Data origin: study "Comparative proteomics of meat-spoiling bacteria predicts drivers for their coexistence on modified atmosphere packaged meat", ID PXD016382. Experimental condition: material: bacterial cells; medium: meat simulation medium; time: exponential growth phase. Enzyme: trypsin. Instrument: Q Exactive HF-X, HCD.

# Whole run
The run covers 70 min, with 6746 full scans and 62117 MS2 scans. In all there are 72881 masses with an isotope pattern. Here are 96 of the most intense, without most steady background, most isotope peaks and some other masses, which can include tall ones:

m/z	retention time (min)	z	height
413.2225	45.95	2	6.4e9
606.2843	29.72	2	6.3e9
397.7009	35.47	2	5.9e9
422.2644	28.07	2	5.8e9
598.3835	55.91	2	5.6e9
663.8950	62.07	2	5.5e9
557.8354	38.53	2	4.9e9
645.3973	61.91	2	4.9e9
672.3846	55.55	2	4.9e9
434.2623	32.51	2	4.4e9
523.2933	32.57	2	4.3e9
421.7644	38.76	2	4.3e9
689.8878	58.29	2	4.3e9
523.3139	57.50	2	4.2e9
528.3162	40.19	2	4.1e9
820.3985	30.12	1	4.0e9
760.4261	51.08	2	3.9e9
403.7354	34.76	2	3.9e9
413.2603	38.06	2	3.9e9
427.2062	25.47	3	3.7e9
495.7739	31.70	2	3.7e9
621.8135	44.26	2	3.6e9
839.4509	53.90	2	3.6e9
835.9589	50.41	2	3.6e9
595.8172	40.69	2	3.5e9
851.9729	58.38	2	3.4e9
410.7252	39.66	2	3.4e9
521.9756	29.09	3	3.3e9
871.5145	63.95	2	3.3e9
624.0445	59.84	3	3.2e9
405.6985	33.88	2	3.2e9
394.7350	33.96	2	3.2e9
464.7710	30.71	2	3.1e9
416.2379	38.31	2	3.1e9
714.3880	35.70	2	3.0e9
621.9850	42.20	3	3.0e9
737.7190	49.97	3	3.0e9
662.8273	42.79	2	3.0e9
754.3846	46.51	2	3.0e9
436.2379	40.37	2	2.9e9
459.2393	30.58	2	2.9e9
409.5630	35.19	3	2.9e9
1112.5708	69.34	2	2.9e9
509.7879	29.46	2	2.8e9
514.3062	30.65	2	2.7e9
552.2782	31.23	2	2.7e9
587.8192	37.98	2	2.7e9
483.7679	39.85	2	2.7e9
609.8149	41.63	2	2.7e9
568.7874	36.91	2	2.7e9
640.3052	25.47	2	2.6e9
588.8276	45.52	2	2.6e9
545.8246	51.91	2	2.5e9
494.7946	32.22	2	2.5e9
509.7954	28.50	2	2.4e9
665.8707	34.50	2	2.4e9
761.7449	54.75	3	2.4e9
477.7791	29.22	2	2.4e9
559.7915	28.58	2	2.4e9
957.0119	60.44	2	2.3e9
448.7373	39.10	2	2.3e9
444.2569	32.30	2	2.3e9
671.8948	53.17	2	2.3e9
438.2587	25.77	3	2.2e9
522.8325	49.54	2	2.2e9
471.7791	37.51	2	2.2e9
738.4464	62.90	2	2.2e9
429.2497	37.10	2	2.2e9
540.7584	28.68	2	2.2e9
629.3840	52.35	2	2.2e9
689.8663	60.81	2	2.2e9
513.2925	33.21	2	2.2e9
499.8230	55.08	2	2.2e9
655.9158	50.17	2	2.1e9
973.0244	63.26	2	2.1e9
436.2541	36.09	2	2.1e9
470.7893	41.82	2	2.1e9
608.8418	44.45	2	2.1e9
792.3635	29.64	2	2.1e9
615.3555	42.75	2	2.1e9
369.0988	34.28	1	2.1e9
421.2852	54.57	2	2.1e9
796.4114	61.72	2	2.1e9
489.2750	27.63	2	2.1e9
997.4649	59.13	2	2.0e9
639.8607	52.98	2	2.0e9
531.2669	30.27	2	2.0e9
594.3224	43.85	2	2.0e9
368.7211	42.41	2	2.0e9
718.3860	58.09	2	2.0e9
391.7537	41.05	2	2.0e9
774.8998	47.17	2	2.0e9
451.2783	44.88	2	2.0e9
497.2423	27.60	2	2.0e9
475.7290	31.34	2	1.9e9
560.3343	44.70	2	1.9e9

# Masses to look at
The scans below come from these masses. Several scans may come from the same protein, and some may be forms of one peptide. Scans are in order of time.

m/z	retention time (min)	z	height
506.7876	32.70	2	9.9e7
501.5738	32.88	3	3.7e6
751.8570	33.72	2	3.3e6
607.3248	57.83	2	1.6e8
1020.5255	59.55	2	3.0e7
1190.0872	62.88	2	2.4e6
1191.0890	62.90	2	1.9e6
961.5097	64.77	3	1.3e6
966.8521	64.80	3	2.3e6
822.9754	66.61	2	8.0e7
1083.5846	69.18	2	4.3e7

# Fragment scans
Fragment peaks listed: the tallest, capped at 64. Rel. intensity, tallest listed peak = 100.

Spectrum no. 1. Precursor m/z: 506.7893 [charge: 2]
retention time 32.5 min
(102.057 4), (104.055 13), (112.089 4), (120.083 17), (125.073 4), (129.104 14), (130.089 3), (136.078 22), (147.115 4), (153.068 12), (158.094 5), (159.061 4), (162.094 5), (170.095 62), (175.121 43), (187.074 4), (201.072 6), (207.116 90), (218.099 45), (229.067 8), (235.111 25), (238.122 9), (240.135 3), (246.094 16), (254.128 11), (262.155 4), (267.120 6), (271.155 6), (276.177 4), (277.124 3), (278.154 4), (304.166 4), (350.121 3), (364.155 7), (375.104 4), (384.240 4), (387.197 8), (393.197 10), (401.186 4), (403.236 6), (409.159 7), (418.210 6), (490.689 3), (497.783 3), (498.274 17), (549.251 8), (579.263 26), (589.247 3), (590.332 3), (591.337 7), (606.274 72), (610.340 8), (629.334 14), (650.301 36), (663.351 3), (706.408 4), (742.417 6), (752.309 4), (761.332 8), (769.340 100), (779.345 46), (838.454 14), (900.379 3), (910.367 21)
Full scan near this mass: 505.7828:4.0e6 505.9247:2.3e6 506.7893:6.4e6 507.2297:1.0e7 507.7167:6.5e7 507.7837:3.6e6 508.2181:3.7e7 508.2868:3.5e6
Sequence: NRIPELDR - high, 90%
Matched peaks:
(102.057 4) (imm. E), (104.055 13) (?), (112.089 4) (imm. R-NH3), (120.083 17) (?), (125.073 4) (?), (129.104 14) (?), (130.089 3) (?), (136.078 22) (?), (147.115 4) (?), (153.068 12) (?), (158.094 5) (y1-NH3), (159.061 4) (?), (162.094 5) (?), (170.095 62) (?), (175.121 43) (y1), (187.074 4) (?), (201.072 6) (?), (207.116 90) (?), (218.099 45) (?), (229.067 8) (?), (235.111 25) (?), (238.122 9) (?), (240.135 3) (?), (246.094 16) (?), (254.128 11) (b2-NH3), (262.155 4) (?), (267.120 6) (?), (271.155 6) (b2), (276.177 4) (?), (277.124 3) (?), (278.154 4) (?), (304.166 4) (?), (350.121 3) (?), (364.155 7) (?), (375.104 4) (?), (384.240 4) (b3), (387.197 8) (?), (393.197 10) (?), (401.186 4) (?), (403.236 6) (y3), (409.159 7) (?), (418.210 6) (?), (490.689 3) (?), (497.783 3) (parent-H2O++), (498.274 17) (parent-NH3++), (549.251 8) (?), (579.263 26) (?), (589.247 3) (?), (590.332 3) (?), (591.337 7) (?), (606.274 72) (?), (610.340 8) (b5), (629.334 14) (y5), (650.301 36) (?), (663.351 3) (?), (706.408 4) (?), (742.417 6) (y6), (752.309 4) (?), (761.332 8) (?), (769.340 100) (?), (779.345 46) (?), (838.454 14) (b7), (900.379 3) (?), (910.367 21) (?)
Probable second peptide in the scan: NMYGMNER [z=2] - b2 246.094, y2 304.166, b3 409.159, y3 418.210, y4 549.251, y5 606.274, y6 769.340, y7 900.379

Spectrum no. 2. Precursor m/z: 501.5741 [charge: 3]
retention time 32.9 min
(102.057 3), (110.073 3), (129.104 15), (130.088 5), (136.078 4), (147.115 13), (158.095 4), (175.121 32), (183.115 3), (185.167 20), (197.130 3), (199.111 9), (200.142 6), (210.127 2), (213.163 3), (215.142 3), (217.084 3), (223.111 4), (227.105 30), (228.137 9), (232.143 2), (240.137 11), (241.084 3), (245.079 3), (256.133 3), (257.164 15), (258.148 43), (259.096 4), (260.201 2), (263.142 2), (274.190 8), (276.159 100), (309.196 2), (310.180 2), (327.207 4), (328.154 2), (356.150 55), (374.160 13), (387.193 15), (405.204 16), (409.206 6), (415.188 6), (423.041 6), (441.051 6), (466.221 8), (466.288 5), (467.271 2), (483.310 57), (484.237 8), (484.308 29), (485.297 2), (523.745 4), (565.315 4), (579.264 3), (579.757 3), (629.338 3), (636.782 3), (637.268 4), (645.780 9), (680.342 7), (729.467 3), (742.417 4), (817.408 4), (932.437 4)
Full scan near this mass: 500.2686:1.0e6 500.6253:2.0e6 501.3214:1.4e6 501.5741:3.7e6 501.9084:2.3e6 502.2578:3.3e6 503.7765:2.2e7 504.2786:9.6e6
Sequence: VIDENN(+0.98)HDYNLR - moderate, 65%; or VIDEN(+0.98)NHDYNLR - very low, 30%
The doubt is over which residue is modified.
Matched peaks under the best match:
(102.057 3) (imm. E), (110.073 3) (imm. H), (129.104 15) (?), (130.088 5) (?), (136.078 4) (imm. Y), (147.115 13) (?), (158.095 4) (y1-NH3), (175.121 32) (y1), (183.115 3) (?), (185.167 20) (a2), (197.130 3) (?), (199.111 9) (?), (200.142 6) (?), (210.127 2) (?), (213.163 3) (b2), (215.142 3) (?), (217.084 3) (?), (223.111 4) (?), (227.105 30) (?), (228.137 9) (?), (232.143 2) (?), (240.137 11) (?), (241.084 3) (?), (245.079 3) (?), (256.133 3) (?), (257.164 15) (?), (258.148 43) (?), (259.096 4) (?), (260.201 2) (?), (263.142 2) (?), (274.190 8) (?), (276.159 100) (?), (309.196 2) (?), (310.180 2) (b3-H2O), (327.207 4) (?), (328.154 2) (?), (356.150 55) (?), (374.160 13) (?), (387.193 15) (?), (405.204 16) (?), (409.206 6) (y6++), (415.188 6) (?), (423.041 6) (?), (441.051 6) (?), (466.221 8) (?), (466.288 5) (?), (467.271 2) (?), (483.310 57) (?), (484.237 8) (?), (484.308 29) (?), (485.297 2) (?), (523.745 4) (y8++), (565.315 4) (y4), (579.264 3) (y9-H2O++), (579.757 3) (y9-NH3++), (629.338 3) (?), (636.782 3) (y10-H2O++), (637.268 4) (y10-NH3++), (645.780 9) (y10++), (680.342 7) (y5), (729.467 3) (?), (742.417 4) (?), (817.408 4) (y6), (932.437 4) (y7)

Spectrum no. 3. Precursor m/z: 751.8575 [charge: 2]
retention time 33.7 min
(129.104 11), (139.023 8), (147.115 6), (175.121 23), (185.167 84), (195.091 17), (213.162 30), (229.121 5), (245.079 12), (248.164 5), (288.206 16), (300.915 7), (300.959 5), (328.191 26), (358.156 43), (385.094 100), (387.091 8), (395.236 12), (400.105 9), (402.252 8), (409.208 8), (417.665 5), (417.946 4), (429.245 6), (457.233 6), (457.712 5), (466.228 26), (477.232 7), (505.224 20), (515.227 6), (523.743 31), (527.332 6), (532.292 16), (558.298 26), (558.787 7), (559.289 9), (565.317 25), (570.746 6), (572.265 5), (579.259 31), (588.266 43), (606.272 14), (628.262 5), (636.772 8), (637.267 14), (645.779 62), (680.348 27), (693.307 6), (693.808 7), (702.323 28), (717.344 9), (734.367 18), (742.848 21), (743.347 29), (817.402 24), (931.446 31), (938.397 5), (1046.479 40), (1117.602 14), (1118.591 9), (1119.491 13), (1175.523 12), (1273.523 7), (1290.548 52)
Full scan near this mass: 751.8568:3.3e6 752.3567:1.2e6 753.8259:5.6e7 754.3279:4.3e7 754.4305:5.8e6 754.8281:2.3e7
Sequence: VIDEN(+0.98)NHDYNLR - very high, 99%
Matched peaks:
(129.104 11) (?), (139.023 8) (?), (147.115 6) (?), (175.121 23) (y1), (185.167 84) (a2), (195.091 17) (?), (213.162 30) (b2), (229.121 5) (int ID), (245.079 12) (int DE), (248.164 5) (?), (288.206 16) (y2), (300.915 7) (?), (300.959 5) (?), (328.191 26) (b3), (358.156 43) (?), (385.094 100) (?), (387.091 8) (?), (395.236 12) (?), (400.105 9) (?), (402.252 8) (y3), (409.208 8) (y6++), (417.665 5) (?), (417.946 4) (?), (429.245 6) (?), (457.233 6) (b4), (457.712 5) (y7-NH3++), (466.228 26) (y7++), (477.232 7) (?), (505.224 20) (?), (515.227 6) (y8-NH3++), (523.743 31) (y8++), (527.332 6) (?), (532.292 16) (?), (558.298 26) (?), (558.787 7) (?), (559.289 9) (?), (565.317 25) (y4), (570.746 6) (?), (572.265 5) (b5), (579.259 31) (y9-H2O++), (588.266 43) (y9++), (606.272 14) (?), (628.262 5) (?), (636.772 8) (y10-H2O++), (637.267 14) (y10-NH3++), (645.779 62) (y10++), (680.348 27) (y5), (693.307 6) (?), (693.808 7) (y11-NH3++), (702.323 28) (y11++), (717.344 9) (?), (734.367 18) (?), (742.848 21) (parent-H2O++), (743.347 29) (parent-NH3++), (817.402 24) (y6), (931.446 31) (y7), (938.397 5) (b8), (1046.479 40) (y8), (1117.602 14) (?), (1118.591 9) (?), (1119.491 13) (?), (1175.523 12) (y9), (1273.523 7) (y10-NH3), (1290.548 52) (y10)

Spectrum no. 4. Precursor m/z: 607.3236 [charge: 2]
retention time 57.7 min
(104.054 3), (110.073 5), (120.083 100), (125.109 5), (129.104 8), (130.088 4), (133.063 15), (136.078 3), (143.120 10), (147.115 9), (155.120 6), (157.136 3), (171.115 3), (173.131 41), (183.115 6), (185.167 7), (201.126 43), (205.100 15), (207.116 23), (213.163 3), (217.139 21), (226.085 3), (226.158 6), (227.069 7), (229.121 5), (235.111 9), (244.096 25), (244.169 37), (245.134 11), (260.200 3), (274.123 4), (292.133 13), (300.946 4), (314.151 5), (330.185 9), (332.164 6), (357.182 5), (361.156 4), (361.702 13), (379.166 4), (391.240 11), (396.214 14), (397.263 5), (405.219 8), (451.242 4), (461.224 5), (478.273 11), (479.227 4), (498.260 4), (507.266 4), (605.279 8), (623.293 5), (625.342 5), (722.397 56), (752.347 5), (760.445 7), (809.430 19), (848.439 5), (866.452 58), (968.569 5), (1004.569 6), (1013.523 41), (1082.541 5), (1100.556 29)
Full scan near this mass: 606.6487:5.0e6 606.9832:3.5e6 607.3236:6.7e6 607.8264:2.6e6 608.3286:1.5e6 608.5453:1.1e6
Sequence: LSFGSPFSFPK - very high, 99%
Matched peaks:
(104.054 3) (?), (110.073 5) (?), (120.083 100) (imm. F), (125.109 5) (?), (129.104 8) (y1-H2O), (130.088 4) (y1-NH3), (133.063 15) (?), (136.078 3) (?), (143.120 10) (?), (147.115 9) (y1), (155.120 6) (?), (157.136 3) (?), (171.115 3) (?), (173.131 41) (a2), (183.115 6) (b2-H2O), (185.167 7) (?), (201.126 43) (b2), (205.100 15) (int FG), (207.116 23) (int SF-CO), (213.163 3) (?), (217.139 21) (?), (226.085 3) (?), (226.158 6) (y2-H2O), (227.069 7) (?), (229.121 5) (?), (235.111 9) (int SF), (244.096 25) (?), (244.169 37) (y2), (245.134 11) (?), (260.200 3) (?), (274.123 4) (int SFG-H2O), (292.133 13) (int SFG), (300.946 4) (?), (314.151 5) (int SPF-H2O), (330.185 9) (b3-H2O), (332.164 6) (int SPF), (357.182 5) (?), (361.156 4) (?), (361.702 13) (y6++), (379.166 4) (int SFGS), (391.240 11) (y3), (396.214 14) (y7-H2O++), (397.263 5) (?), (405.219 8) (b4), (451.242 4) (?), (461.224 5) (?), (478.273 11) (y4), (479.227 4) (?), (498.260 4) (y9-H2O++), (507.266 4) (y9++), (605.279 8) (?), (623.293 5) (?), (625.342 5) (y5), (722.397 56) (y6), (752.347 5) (?), (760.445 7) (?), (809.430 19) (y7), (848.439 5) (y8-H2O), (866.452 58) (y8), (968.569 5) (?), (1004.569 6) (?), (1013.523 41) (y9), (1082.541 5) (y10-H2O), (1100.556 29) (y10)

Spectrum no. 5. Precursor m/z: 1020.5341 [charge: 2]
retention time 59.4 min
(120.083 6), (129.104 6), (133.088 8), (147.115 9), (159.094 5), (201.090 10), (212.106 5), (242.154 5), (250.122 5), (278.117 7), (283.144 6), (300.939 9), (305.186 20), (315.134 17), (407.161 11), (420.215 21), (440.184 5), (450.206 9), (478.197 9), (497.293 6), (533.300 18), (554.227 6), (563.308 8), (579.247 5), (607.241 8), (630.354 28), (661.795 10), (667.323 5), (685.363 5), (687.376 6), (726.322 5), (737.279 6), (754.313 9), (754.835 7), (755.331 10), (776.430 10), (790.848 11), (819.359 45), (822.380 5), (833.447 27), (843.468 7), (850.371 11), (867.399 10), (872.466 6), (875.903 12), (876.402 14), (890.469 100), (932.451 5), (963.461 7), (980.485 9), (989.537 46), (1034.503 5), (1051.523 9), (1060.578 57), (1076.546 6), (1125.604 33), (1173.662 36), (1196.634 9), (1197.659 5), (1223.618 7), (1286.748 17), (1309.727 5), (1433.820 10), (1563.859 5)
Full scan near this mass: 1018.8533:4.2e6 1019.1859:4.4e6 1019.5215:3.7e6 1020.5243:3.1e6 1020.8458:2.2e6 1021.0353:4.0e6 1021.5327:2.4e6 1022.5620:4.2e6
Sequence: AENYEFLLAVGGGSVIDGTK - very high, 99%
Matched peaks:
(120.083 6) (imm. F), (129.104 6) (y1-H2O), (133.088 8) (?), (147.115 9) (y1), (159.094 5) (?), (201.090 10) (b2), (212.106 5) (?), (242.154 5) (?), (250.122 5) (int NY-CO), (278.117 7) (int NY), (283.144 6) (?), (300.939 9) (?), (305.186 20) (y3), (315.134 17) (b3), (407.161 11) (int ENY), (420.215 21) (y4), (440.184 5) (int YEF), (450.206 9) (a4), (478.197 9) (b4), (497.293 6) (?), (533.300 18) (y5), (554.227 6) (?), (563.308 8) (?), (579.247 5) (a5), (607.241 8) (b5), (630.354 28) (?), (661.795 10) (?), (667.323 5) (?), (685.363 5) (?), (687.376 6) (?), (726.322 5) (a6), (737.279 6) (?), (754.313 9) (b6), (754.835 7) (?), (755.331 10) (?), (776.430 10) (y8), (790.848 11) (?), (819.359 45) (?), (822.380 5) (?), (833.447 27) (y9), (843.468 7) (?), (850.371 11) (b7-NH3), (867.399 10) (b7), (872.466 6) (y10-H2O), (875.903 12) (?), (876.402 14) (?), (890.469 100) (y10), (932.451 5) (?), (963.461 7) (b8-NH3), (980.485 9) (b8), (989.537 46) (y11), (1034.503 5) (b9-NH3), (1051.523 9) (b9), (1060.578 57) (y12), (1076.546 6) (?), (1125.604 33) (?), (1173.662 36) (y13), (1196.634 9) (?), (1197.659 5) (?), (1223.618 7) (?), (1286.748 17) (y14), (1309.727 5) (?), (1433.820 10) (y15), (1563.859 5) (?)

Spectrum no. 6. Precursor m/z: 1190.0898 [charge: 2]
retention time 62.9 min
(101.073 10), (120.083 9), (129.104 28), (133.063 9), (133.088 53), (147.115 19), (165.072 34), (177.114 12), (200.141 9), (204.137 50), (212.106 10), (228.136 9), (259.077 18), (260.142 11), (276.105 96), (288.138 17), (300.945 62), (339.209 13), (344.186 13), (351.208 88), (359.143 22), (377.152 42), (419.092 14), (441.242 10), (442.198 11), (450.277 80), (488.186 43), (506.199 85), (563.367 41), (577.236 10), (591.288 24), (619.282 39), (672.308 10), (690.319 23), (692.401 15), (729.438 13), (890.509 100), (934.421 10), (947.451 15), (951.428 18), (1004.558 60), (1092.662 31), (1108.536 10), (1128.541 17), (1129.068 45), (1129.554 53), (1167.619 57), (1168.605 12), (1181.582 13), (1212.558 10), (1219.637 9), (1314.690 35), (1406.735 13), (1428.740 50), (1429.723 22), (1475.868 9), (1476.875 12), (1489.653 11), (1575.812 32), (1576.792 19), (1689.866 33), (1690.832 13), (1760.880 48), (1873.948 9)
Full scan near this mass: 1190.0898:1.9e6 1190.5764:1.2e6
Sequence: M(+15.99)QTEIANFNFYNPTEIVFGK - very high, 99%
Matched peaks:
(101.073 10) (imm. Q), (120.083 9) (imm. F), (129.104 28) (y1-H2O), (133.063 9) (?), (133.088 53) (?), (147.115 19) (y1), (165.072 34) (?), (177.114 12) (?), (200.141 9) (?), (204.137 50) (y2), (212.106 10) (b2-CH4SO), (228.136 9) (?), (259.077 18) (b2-NH3), (260.142 11) (?), (276.105 96) (b2), (288.138 17) (?), (300.945 62) (?), (339.209 13) (?), (344.186 13) (int TEI), (351.208 88) (y3), (359.143 22) (b3-H2O), (377.152 42) (b3), (419.092 14) (?), (441.242 10) (int PTEI), (442.198 11) (b4-CH4SO), (450.277 80) (y4), (488.186 43) (b4-H2O), (506.199 85) (b4), (563.367 41) (y5), (577.236 10) (?), (591.288 24) (a5), (619.282 39) (b5), (672.308 10) (b6-H2O), (690.319 23) (b6), (692.401 15) (y6), (729.438 13) (?), (890.509 100) (y8), (934.421 10) (b8-NH3), (947.451 15) (?), (951.428 18) (b8), (1004.558 60) (y9), (1092.662 31) (?), (1108.536 10) (?), (1128.541 17) (?), (1129.068 45) (?), (1129.554 53) (?), (1167.619 57) (y10), (1168.605 12) (?), (1181.582 13) (parent-NH3++), (1212.558 10) (b10), (1219.637 9) (?), (1314.690 35) (y11), (1406.735 13) (?), (1428.740 50) (y12), (1429.723 22) (?), (1475.868 9) (?), (1476.875 12) (?), (1489.653 11) (b12), (1575.812 32) (y13), (1576.792 19) (?), (1689.866 33) (y14), (1690.832 13) (?), (1760.880 48) (y15), (1873.948 9) (y16)

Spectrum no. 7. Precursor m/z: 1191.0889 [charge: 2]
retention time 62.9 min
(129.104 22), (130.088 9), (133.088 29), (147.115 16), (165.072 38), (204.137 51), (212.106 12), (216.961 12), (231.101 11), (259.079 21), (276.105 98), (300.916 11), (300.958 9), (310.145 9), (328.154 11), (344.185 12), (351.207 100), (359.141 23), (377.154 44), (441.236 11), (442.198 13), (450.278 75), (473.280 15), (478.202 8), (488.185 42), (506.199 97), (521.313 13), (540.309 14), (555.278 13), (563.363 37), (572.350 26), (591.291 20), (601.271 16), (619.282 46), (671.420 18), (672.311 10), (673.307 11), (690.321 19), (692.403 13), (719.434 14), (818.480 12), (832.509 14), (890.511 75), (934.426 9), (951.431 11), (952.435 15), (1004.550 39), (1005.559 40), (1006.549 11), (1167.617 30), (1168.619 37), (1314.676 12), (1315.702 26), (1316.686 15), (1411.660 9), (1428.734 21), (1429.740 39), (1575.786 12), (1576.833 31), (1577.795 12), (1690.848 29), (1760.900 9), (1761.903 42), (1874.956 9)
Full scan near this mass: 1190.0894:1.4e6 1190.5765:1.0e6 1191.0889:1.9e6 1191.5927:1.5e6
Sequence: M(+15.99)QTEIANFNFYNPTEIVFGK at M+2 - high, 90%; or M(+15.99)QTEIAN(+0.98)FNFYNPTEIVFGK at M+1 - very low, 10%
Deamidation and a 13C precursor both add about 1 Da.
Matched peaks under the best match:
(129.104 22) (y1-H2O), (130.088 9) (y1-NH3), (133.088 29) (?), (147.115 16) (y1), (165.072 38) (?), (204.137 51) (y2), (212.106 12) (b2-CH4SO), (216.961 12) (?), (231.101 11) (int TE), (259.079 21) (b2-NH3), (276.105 98) (b2), (300.916 11) (?), (300.958 9) (?), (310.145 9) (int PTE-H2O), (328.154 11) (int PTE), (344.185 12) (int TEI), (351.207 100) (y3), (359.141 23) (b3-H2O), (377.154 44) (b3), (441.236 11) (int PTEI), (442.198 13) (b4-CH4SO), (450.278 75) (y4), (473.280 15) (?), (478.202 8) (a4), (488.185 42) (b4-H2O), (506.199 97) (b4), (521.313 13) (?), (540.309 14) (int PTEIV), (555.278 13) (?), (563.363 37) (y5), (572.350 26) (?), (591.291 20) (a5), (601.271 16) (b5-H2O), (619.282 46) (b5), (671.420 18) (?), (672.311 10) (b6-H2O), (673.307 11) (?), (690.321 19) (b6), (692.403 13) (y6), (719.434 14) (?), (818.480 12) (?), (832.509 14) (?), (890.511 75) (y8), (934.426 9) (?), (951.431 11) (b8), (952.435 15) (b8 13C), (1004.550 39) (y9), (1005.559 40) (y9 13C), (1006.549 11) (?), (1167.617 30) (y10), (1168.619 37) (y10 13C), (1314.676 12) (y11), (1315.702 26) (?), (1316.686 15) (?), (1411.660 9) (?), (1428.734 21) (y12), (1429.740 39) (y12 13C), (1575.786 12) (?), (1576.833 31) (?), (1577.795 12) (?), (1690.848 29) (?), (1760.900 9) (y15), (1761.903 42) (y15 13C), (1874.956 9) (?)

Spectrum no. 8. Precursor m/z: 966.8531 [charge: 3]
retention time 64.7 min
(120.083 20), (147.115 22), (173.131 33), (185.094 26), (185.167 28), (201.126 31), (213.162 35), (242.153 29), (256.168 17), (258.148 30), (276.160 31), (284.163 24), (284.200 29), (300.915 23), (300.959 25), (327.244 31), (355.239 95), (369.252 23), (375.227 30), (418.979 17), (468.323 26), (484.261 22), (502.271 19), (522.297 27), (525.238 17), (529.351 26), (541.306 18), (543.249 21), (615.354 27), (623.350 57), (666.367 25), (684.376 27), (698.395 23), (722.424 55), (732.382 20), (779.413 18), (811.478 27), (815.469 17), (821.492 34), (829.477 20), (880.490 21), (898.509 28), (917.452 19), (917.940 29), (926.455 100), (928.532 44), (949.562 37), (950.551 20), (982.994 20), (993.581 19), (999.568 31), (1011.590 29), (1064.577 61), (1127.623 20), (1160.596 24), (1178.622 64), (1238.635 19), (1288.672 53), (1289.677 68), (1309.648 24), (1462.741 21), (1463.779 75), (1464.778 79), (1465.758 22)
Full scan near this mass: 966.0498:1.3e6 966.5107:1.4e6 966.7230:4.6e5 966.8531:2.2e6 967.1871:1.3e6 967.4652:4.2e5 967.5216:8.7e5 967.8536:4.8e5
Sequence: SLPFGTVLTLPATGSEM(+15.99)NN(+0.98)GAVVTFVEK at M+2 - high, 90%
Matched peaks:
(120.083 20) (imm. F), (147.115 22) (y1), (173.131 33) (a2), (185.094 26) (?), (185.167 28) (?), (201.126 31) (b2), (213.162 35) (?), (242.153 29) (?), (256.168 17) (?), (258.148 30) (y2-H2O), (276.160 31) (y2), (284.163 24) (?), (284.200 29) (?), (300.915 23) (?), (300.959 25) (?), (327.244 31) (?), (355.239 95) (?), (369.252 23) (?), (375.227 30) (y3), (418.979 17) (?), (468.323 26) (?), (484.261 22) (b5-H2O), (502.271 19) (b5), (522.297 27) (y4), (525.238 17) (?), (529.351 26) (?), (541.306 18) (?), (543.249 21) (int PATGSE), (615.354 27) (int PFGTVL), (623.350 57) (y5), (666.367 25) (?), (684.376 27) (b7-H2O), (698.395 23) (?), (722.424 55) (y6), (732.382 20) (?), (779.413 18) (?), (811.478 27) (?), (815.469 17) (b8), (821.492 34) (y7), (829.477 20) (?), (880.490 21) (?), (898.509 28) (b9-H2O), (917.452 19) (?), (917.940 29) (?), (926.455 100) (?), (928.532 44) (?), (949.562 37) (y9), (950.551 20) (?), (982.994 20) (?), (993.581 19) (?), (999.568 31) (?), (1011.590 29) (b10-H2O), (1064.577 61) (y10), (1127.623 20) (?), (1160.596 24) (y11-H2O), (1178.622 64) (y11), (1238.635 19) (?), (1288.672 53) (?), (1289.677 68) (?), (1309.648 24) (?), (1462.741 21) (?), (1463.779 75) (?), (1464.778 79) (?), (1465.758 22) (?)

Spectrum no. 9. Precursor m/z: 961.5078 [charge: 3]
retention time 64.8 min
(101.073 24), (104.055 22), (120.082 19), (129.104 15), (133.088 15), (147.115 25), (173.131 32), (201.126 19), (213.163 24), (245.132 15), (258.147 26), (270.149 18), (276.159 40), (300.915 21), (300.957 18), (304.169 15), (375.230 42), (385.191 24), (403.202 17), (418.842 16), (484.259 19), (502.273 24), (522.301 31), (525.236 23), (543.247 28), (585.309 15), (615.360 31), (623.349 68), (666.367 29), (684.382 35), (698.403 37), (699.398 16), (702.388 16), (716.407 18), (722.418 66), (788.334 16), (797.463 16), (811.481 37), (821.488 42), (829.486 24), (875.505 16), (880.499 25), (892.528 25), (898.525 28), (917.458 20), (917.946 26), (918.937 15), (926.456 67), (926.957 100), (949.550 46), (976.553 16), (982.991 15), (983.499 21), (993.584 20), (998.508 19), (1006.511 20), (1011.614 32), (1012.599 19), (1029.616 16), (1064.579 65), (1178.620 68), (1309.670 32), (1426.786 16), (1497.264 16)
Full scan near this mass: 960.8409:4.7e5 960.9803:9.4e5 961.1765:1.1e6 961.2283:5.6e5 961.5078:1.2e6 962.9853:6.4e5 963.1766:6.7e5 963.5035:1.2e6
Sequence: SLPFGTVLTLPATGSEMNN(+0.98)GAVVTFVEK at M+2 - high, 90%
Matched peaks:
(101.073 24) (?), (104.055 22) (imm. M), (120.082 19) (imm. F), (129.104 15) (y1-H2O), (133.088 15) (?), (147.115 25) (y1), (173.131 32) (a2), (201.126 19) (b2), (213.163 24) (int VL), (245.132 15) (int PF), (258.147 26) (y2-H2O), (270.149 18) (int PAT), (276.159 40) (y2), (300.915 21) (?), (300.957 18) (?), (304.169 15) (?), (375.230 42) (y3), (385.191 24) (?), (403.202 17) (int PFGT), (418.842 16) (?), (484.259 19) (b5-H2O), (502.273 24) (b5), (522.301 31) (y4), (525.236 23) (?), (543.247 28) (int PATGSE), (585.309 15) (b6-H2O), (615.360 31) (int PFGTVL), (623.349 68) (y5), (666.367 29) (?), (684.382 35) (b7-H2O), (698.403 37) (?), (699.398 16) (?), (702.388 16) (b7), (716.407 18) (?), (722.418 66) (y6), (788.334 16) (?), (797.463 16) (b8-H2O), (811.481 37) (?), (821.488 42) (y7), (829.486 24) (?), (875.505 16) (y8-NH3), (880.499 25) (?), (892.528 25) (y8), (898.525 28) (b9-H2O), (917.458 20) (y18-H2O++), (917.946 26) (y18-NH3++), (918.937 15) (?), (926.456 67) (y18++), (926.957 100) (y18++ 13C), (949.550 46) (y9), (976.553 16) (?), (982.991 15) (y19++), (983.499 21) (y19++ 13C), (993.584 20) (?), (998.508 19) (?), (1006.511 20) (?), (1011.614 32) (?), (1012.599 19) (?), (1029.616 16) (b10), (1064.579 65) (y10), (1178.620 68) (y11), (1309.670 32) (y12), (1426.786 16) (?), (1497.264 16) (?)

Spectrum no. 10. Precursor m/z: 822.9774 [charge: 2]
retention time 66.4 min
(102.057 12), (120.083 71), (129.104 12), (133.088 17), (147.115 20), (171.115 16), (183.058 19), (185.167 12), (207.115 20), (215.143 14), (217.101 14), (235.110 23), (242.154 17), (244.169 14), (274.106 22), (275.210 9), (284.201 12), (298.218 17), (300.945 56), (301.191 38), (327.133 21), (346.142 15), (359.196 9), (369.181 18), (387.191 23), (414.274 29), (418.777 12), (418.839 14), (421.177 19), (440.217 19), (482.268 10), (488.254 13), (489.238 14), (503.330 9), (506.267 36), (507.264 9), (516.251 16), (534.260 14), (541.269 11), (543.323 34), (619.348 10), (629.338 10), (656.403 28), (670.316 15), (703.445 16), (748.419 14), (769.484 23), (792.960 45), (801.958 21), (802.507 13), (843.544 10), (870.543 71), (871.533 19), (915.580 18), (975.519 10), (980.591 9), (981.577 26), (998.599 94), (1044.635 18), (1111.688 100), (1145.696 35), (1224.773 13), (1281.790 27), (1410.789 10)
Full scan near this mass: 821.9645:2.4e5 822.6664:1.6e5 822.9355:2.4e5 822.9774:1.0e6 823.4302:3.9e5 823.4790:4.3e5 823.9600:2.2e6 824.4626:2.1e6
Sequence: FSEGLLQTLIEIGPK - very high, 99%
Matched peaks:
(102.057 12) (imm. E), (120.083 71) (imm. F), (129.104 12) (y1-H2O), (133.088 17) (?), (147.115 20) (y1), (171.115 16) (int GL), (183.058 19) (?), (185.167 12) (?), (207.115 20) (a2), (215.143 14) (int TL), (217.101 14) (b2-H2O), (235.110 23) (b2), (242.154 17) (int LQ), (244.169 14) (y2), (274.106 22) (int SEG), (275.210 9) (?), (284.201 12) (int GLL), (298.218 17) (?), (300.945 56) (?), (301.191 38) (y3), (327.133 21) (?), (346.142 15) (b3-H2O), (359.196 9) (?), (369.181 18) (?), (387.191 23) (int SEGL), (414.274 29) (y4), (418.777 12) (?), (418.839 14) (?), (421.177 19) (b4), (440.217 19) (?), (482.268 10) (?), (488.254 13) (?), (489.238 14) (?), (503.330 9) (?), (506.267 36) (a5), (507.264 9) (?), (516.251 16) (b5-H2O), (534.260 14) (b5), (541.269 11) (?), (543.323 34) (y5), (619.348 10) (?), (629.338 10) (b6-H2O), (656.403 28) (y6), (670.316 15) (?), (703.445 16) (?), (748.419 14) (?), (769.484 23) (y7), (792.960 45) (?), (801.958 21) (?), (802.507 13) (?), (843.544 10) (?), (870.543 71) (y8), (871.533 19) (?), (915.580 18) (?), (975.519 10) (?), (980.591 9) (y9-H2O), (981.577 26) (y9-NH3), (998.599 94) (y9), (1044.635 18) (?), (1111.688 100) (y10), (1145.696 35) (?), (1224.773 13) (y11), (1281.790 27) (y12), (1410.789 10) (?)

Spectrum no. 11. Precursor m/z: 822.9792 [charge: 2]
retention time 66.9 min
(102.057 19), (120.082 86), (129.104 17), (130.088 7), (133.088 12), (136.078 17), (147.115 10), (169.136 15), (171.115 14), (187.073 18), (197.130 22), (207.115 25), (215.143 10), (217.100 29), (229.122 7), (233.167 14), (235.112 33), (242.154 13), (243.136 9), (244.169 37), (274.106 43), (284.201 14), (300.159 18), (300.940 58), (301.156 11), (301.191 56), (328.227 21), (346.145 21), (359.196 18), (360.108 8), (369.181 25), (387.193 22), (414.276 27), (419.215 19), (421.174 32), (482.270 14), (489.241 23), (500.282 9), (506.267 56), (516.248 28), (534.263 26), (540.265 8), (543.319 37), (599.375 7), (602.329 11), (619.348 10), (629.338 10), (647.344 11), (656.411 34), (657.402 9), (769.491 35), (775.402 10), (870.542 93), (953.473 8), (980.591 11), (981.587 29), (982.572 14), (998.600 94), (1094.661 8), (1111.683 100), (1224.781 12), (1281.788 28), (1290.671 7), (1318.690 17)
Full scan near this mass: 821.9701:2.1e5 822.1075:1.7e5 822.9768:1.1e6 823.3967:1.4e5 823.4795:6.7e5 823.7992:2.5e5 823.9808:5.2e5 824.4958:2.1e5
The same precursor as scan 10 and at about the same time. Recurring here: scan 10's y5, y6, y7, y8, y9, y10, y11 and y12.
Sequence: FSEGLLQTLIEIGPK - very high, 99%
Matched peaks:
(102.057 19) (imm. E), (120.082 86) (imm. F), (129.104 17) (y1-H2O), (130.088 7) (y1-NH3), (133.088 12) (?), (136.078 17) (?), (147.115 10) (y1), (169.136 15) (?), (171.115 14) (int GL), (187.073 18) (int EG), (197.130 22) (int TL-H2O), (207.115 25) (a2), (215.143 10) (int TL), (217.100 29) (b2-H2O), (229.122 7) (?), (233.167 14) (?), (235.112 33) (b2), (242.154 13) (int LQ), (243.136 9) (int IE), (244.169 37) (y2), (274.106 43) (int SEG), (284.201 14) (int GLL), (300.159 18) (int EGL), (300.940 58) (?), (301.156 11) (?), (301.191 56) (y3), (328.227 21) (int TLI), (346.145 21) (b3-H2O), (359.196 18) (?), (360.108 8) (?), (369.181 25) (?), (387.193 22) (int SEGL), (414.276 27) (y4), (419.215 19) (?), (421.174 32) (b4), (482.270 14) (?), (489.241 23) (?), (500.282 9) (?), (506.267 56) (a5), (516.248 28) (b5-H2O), (534.263 26) (b5), (540.265 8) (?), (543.319 37) (y5), (599.375 7) (?), (602.329 11) (?), (619.348 10) (a6), (629.338 10) (b6-H2O), (647.344 11) (b6), (656.411 34) (y6), (657.402 9) (?), (769.491 35) (y7), (775.402 10) (b7), (870.542 93) (y8), (953.473 8) (?), (980.591 11) (y9-H2O), (981.587 29) (?), (982.572 14) (?), (998.600 94) (y9), (1094.661 8) (y10-NH3), (1111.683 100) (y10), (1224.781 12) (y11), (1281.788 28) (y12), (1290.671 7) (?), (1318.690 17) (?)

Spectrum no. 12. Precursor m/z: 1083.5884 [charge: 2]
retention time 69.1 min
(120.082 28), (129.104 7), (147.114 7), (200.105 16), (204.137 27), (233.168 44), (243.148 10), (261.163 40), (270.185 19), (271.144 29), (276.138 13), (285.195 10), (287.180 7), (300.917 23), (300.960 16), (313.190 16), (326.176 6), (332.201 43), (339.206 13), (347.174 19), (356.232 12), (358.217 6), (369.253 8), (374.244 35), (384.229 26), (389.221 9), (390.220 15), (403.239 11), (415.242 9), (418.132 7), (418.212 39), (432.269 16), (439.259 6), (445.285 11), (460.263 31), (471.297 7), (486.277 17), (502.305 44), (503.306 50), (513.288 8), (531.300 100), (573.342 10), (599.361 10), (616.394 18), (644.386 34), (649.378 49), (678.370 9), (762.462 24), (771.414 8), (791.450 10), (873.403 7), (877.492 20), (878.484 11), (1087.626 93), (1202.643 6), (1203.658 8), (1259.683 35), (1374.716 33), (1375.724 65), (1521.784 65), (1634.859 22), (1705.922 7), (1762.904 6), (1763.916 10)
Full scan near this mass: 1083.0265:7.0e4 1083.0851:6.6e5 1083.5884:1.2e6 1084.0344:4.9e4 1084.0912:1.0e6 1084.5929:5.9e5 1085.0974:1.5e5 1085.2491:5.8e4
Sequence: FIAAGAIFDGDPIDIFGAGIGK at M+1 - very high, 99%
Matched peaks:
(120.082 28) (imm. F), (129.104 7) (y1-H2O), (147.114 7) (y1), (200.105 16) (int AAG), (204.137 27) (y2), (233.168 44) (a2), (243.148 10) (b2-H2O), (261.163 40) (b2), (270.185 19) (?), (271.144 29) (int AAGA), (276.138 13) (int FGA), (285.195 10) (?), (287.180 7) (?), (300.917 23) (?), (300.960 16) (?), (313.190 16) (int IAAG), (326.176 6) (int DPI), (332.201 43) (b3), (339.206 13) (?), (347.174 19) (?), (356.232 12) (y4-H2O), (358.217 6) (?), (369.253 8) (?), (374.244 35) (y4), (384.229 26) (?), (389.221 9) (int GAIF), (390.220 15) (?), (403.239 11) (b4), (415.242 9) (?), (418.132 7) (?), (418.212 39) (?), (432.269 16) (a5), (439.259 6) (int PIDI), (445.285 11) (y5), (460.263 31) (b5), (471.297 7) (?), (486.277 17) (?), (502.305 44) (y6), (503.306 50) (a6), (513.288 8) (b6-H2O), (531.300 100) (b6), (573.342 10) (?), (599.361 10) (?), (616.394 18) (a7), (644.386 34) (b7), (649.378 49) (y7), (678.370 9) (?), (762.462 24) (y8), (771.414 8) (?), (791.450 10) (b8), (873.403 7) (?), (877.492 20) (y9), (878.484 11) (?), (1087.626 93) (y11), (1202.643 6) (y12), (1203.658 8) (?), (1259.683 35) (y13), (1374.716 33) (y14), (1375.724 65) (y14 13C), (1521.784 65) (y15), (1634.859 22) (y16), (1705.922 7) (y17), (1762.904 6) (y18), (1763.916 10) (y18 13C)

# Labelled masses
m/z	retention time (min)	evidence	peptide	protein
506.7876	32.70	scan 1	NRIPELDR	NADH-dependent alcohol dehydrogenase (A0A2R8A2I1)
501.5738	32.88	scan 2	VIDENN(+0.98)HDYNLR (site uncertain)	NADH-dependent alcohol dehydrogenase (A0A2R8A2I1)
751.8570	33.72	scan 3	VIDEN(+0.98)NHDYNLR	NADH-dependent alcohol dehydrogenase (A0A2R8A2I1)
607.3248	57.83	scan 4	LSFGSPFSFPK	NADH-dependent alcohol dehydrogenase (A0A2R8A2I1)
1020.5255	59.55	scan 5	AENYEFLLAVGGGSVIDGTK	NADH-dependent alcohol dehydrogenase (A0A2R8A2I1)
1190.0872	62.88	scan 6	M(+15.99)QTEIANFNFYNPTEIVFGK	NADH-dependent alcohol dehydrogenase (A0A2R8A2I1)
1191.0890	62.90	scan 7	M(+15.99)QTEIANFNFYNPTEIVFGK at M+2	NADH-dependent alcohol dehydrogenase (A0A2R8A2I1)
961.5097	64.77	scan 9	SLPFGTVLTLPATGSEMNN(+0.98)GAVVTFVEK at M+2	NADH-dependent alcohol dehydrogenase (A0A2R8A2I1)
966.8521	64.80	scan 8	SLPFGTVLTLPATGSEM(+15.99)NN(+0.98)GAVVTFVEK at M+2	NADH-dependent alcohol dehydrogenase (A0A2R8A2I1)
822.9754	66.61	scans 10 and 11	FSEGLLQTLIEIGPK	NADH-dependent alcohol dehydrogenase (A0A2R8A2I1)
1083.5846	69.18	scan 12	FIAAGAIFDGDPIDIFGAGIGK at M+1	NADH-dependent alcohol dehydrogenase (A0A2R8A2I1)

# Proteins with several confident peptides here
- Scans 1, 2, 3, 4, 5, 6, 7, 8, 9, 10, 11 and 12: 8 peptides of NADH-dependent alcohol dehydrogenase (CKN69_13090, A0A2R8A2I1). These scans cover residues 1-28, 87-128, 135-162, 166-176 and 221-247 of its 393 residues.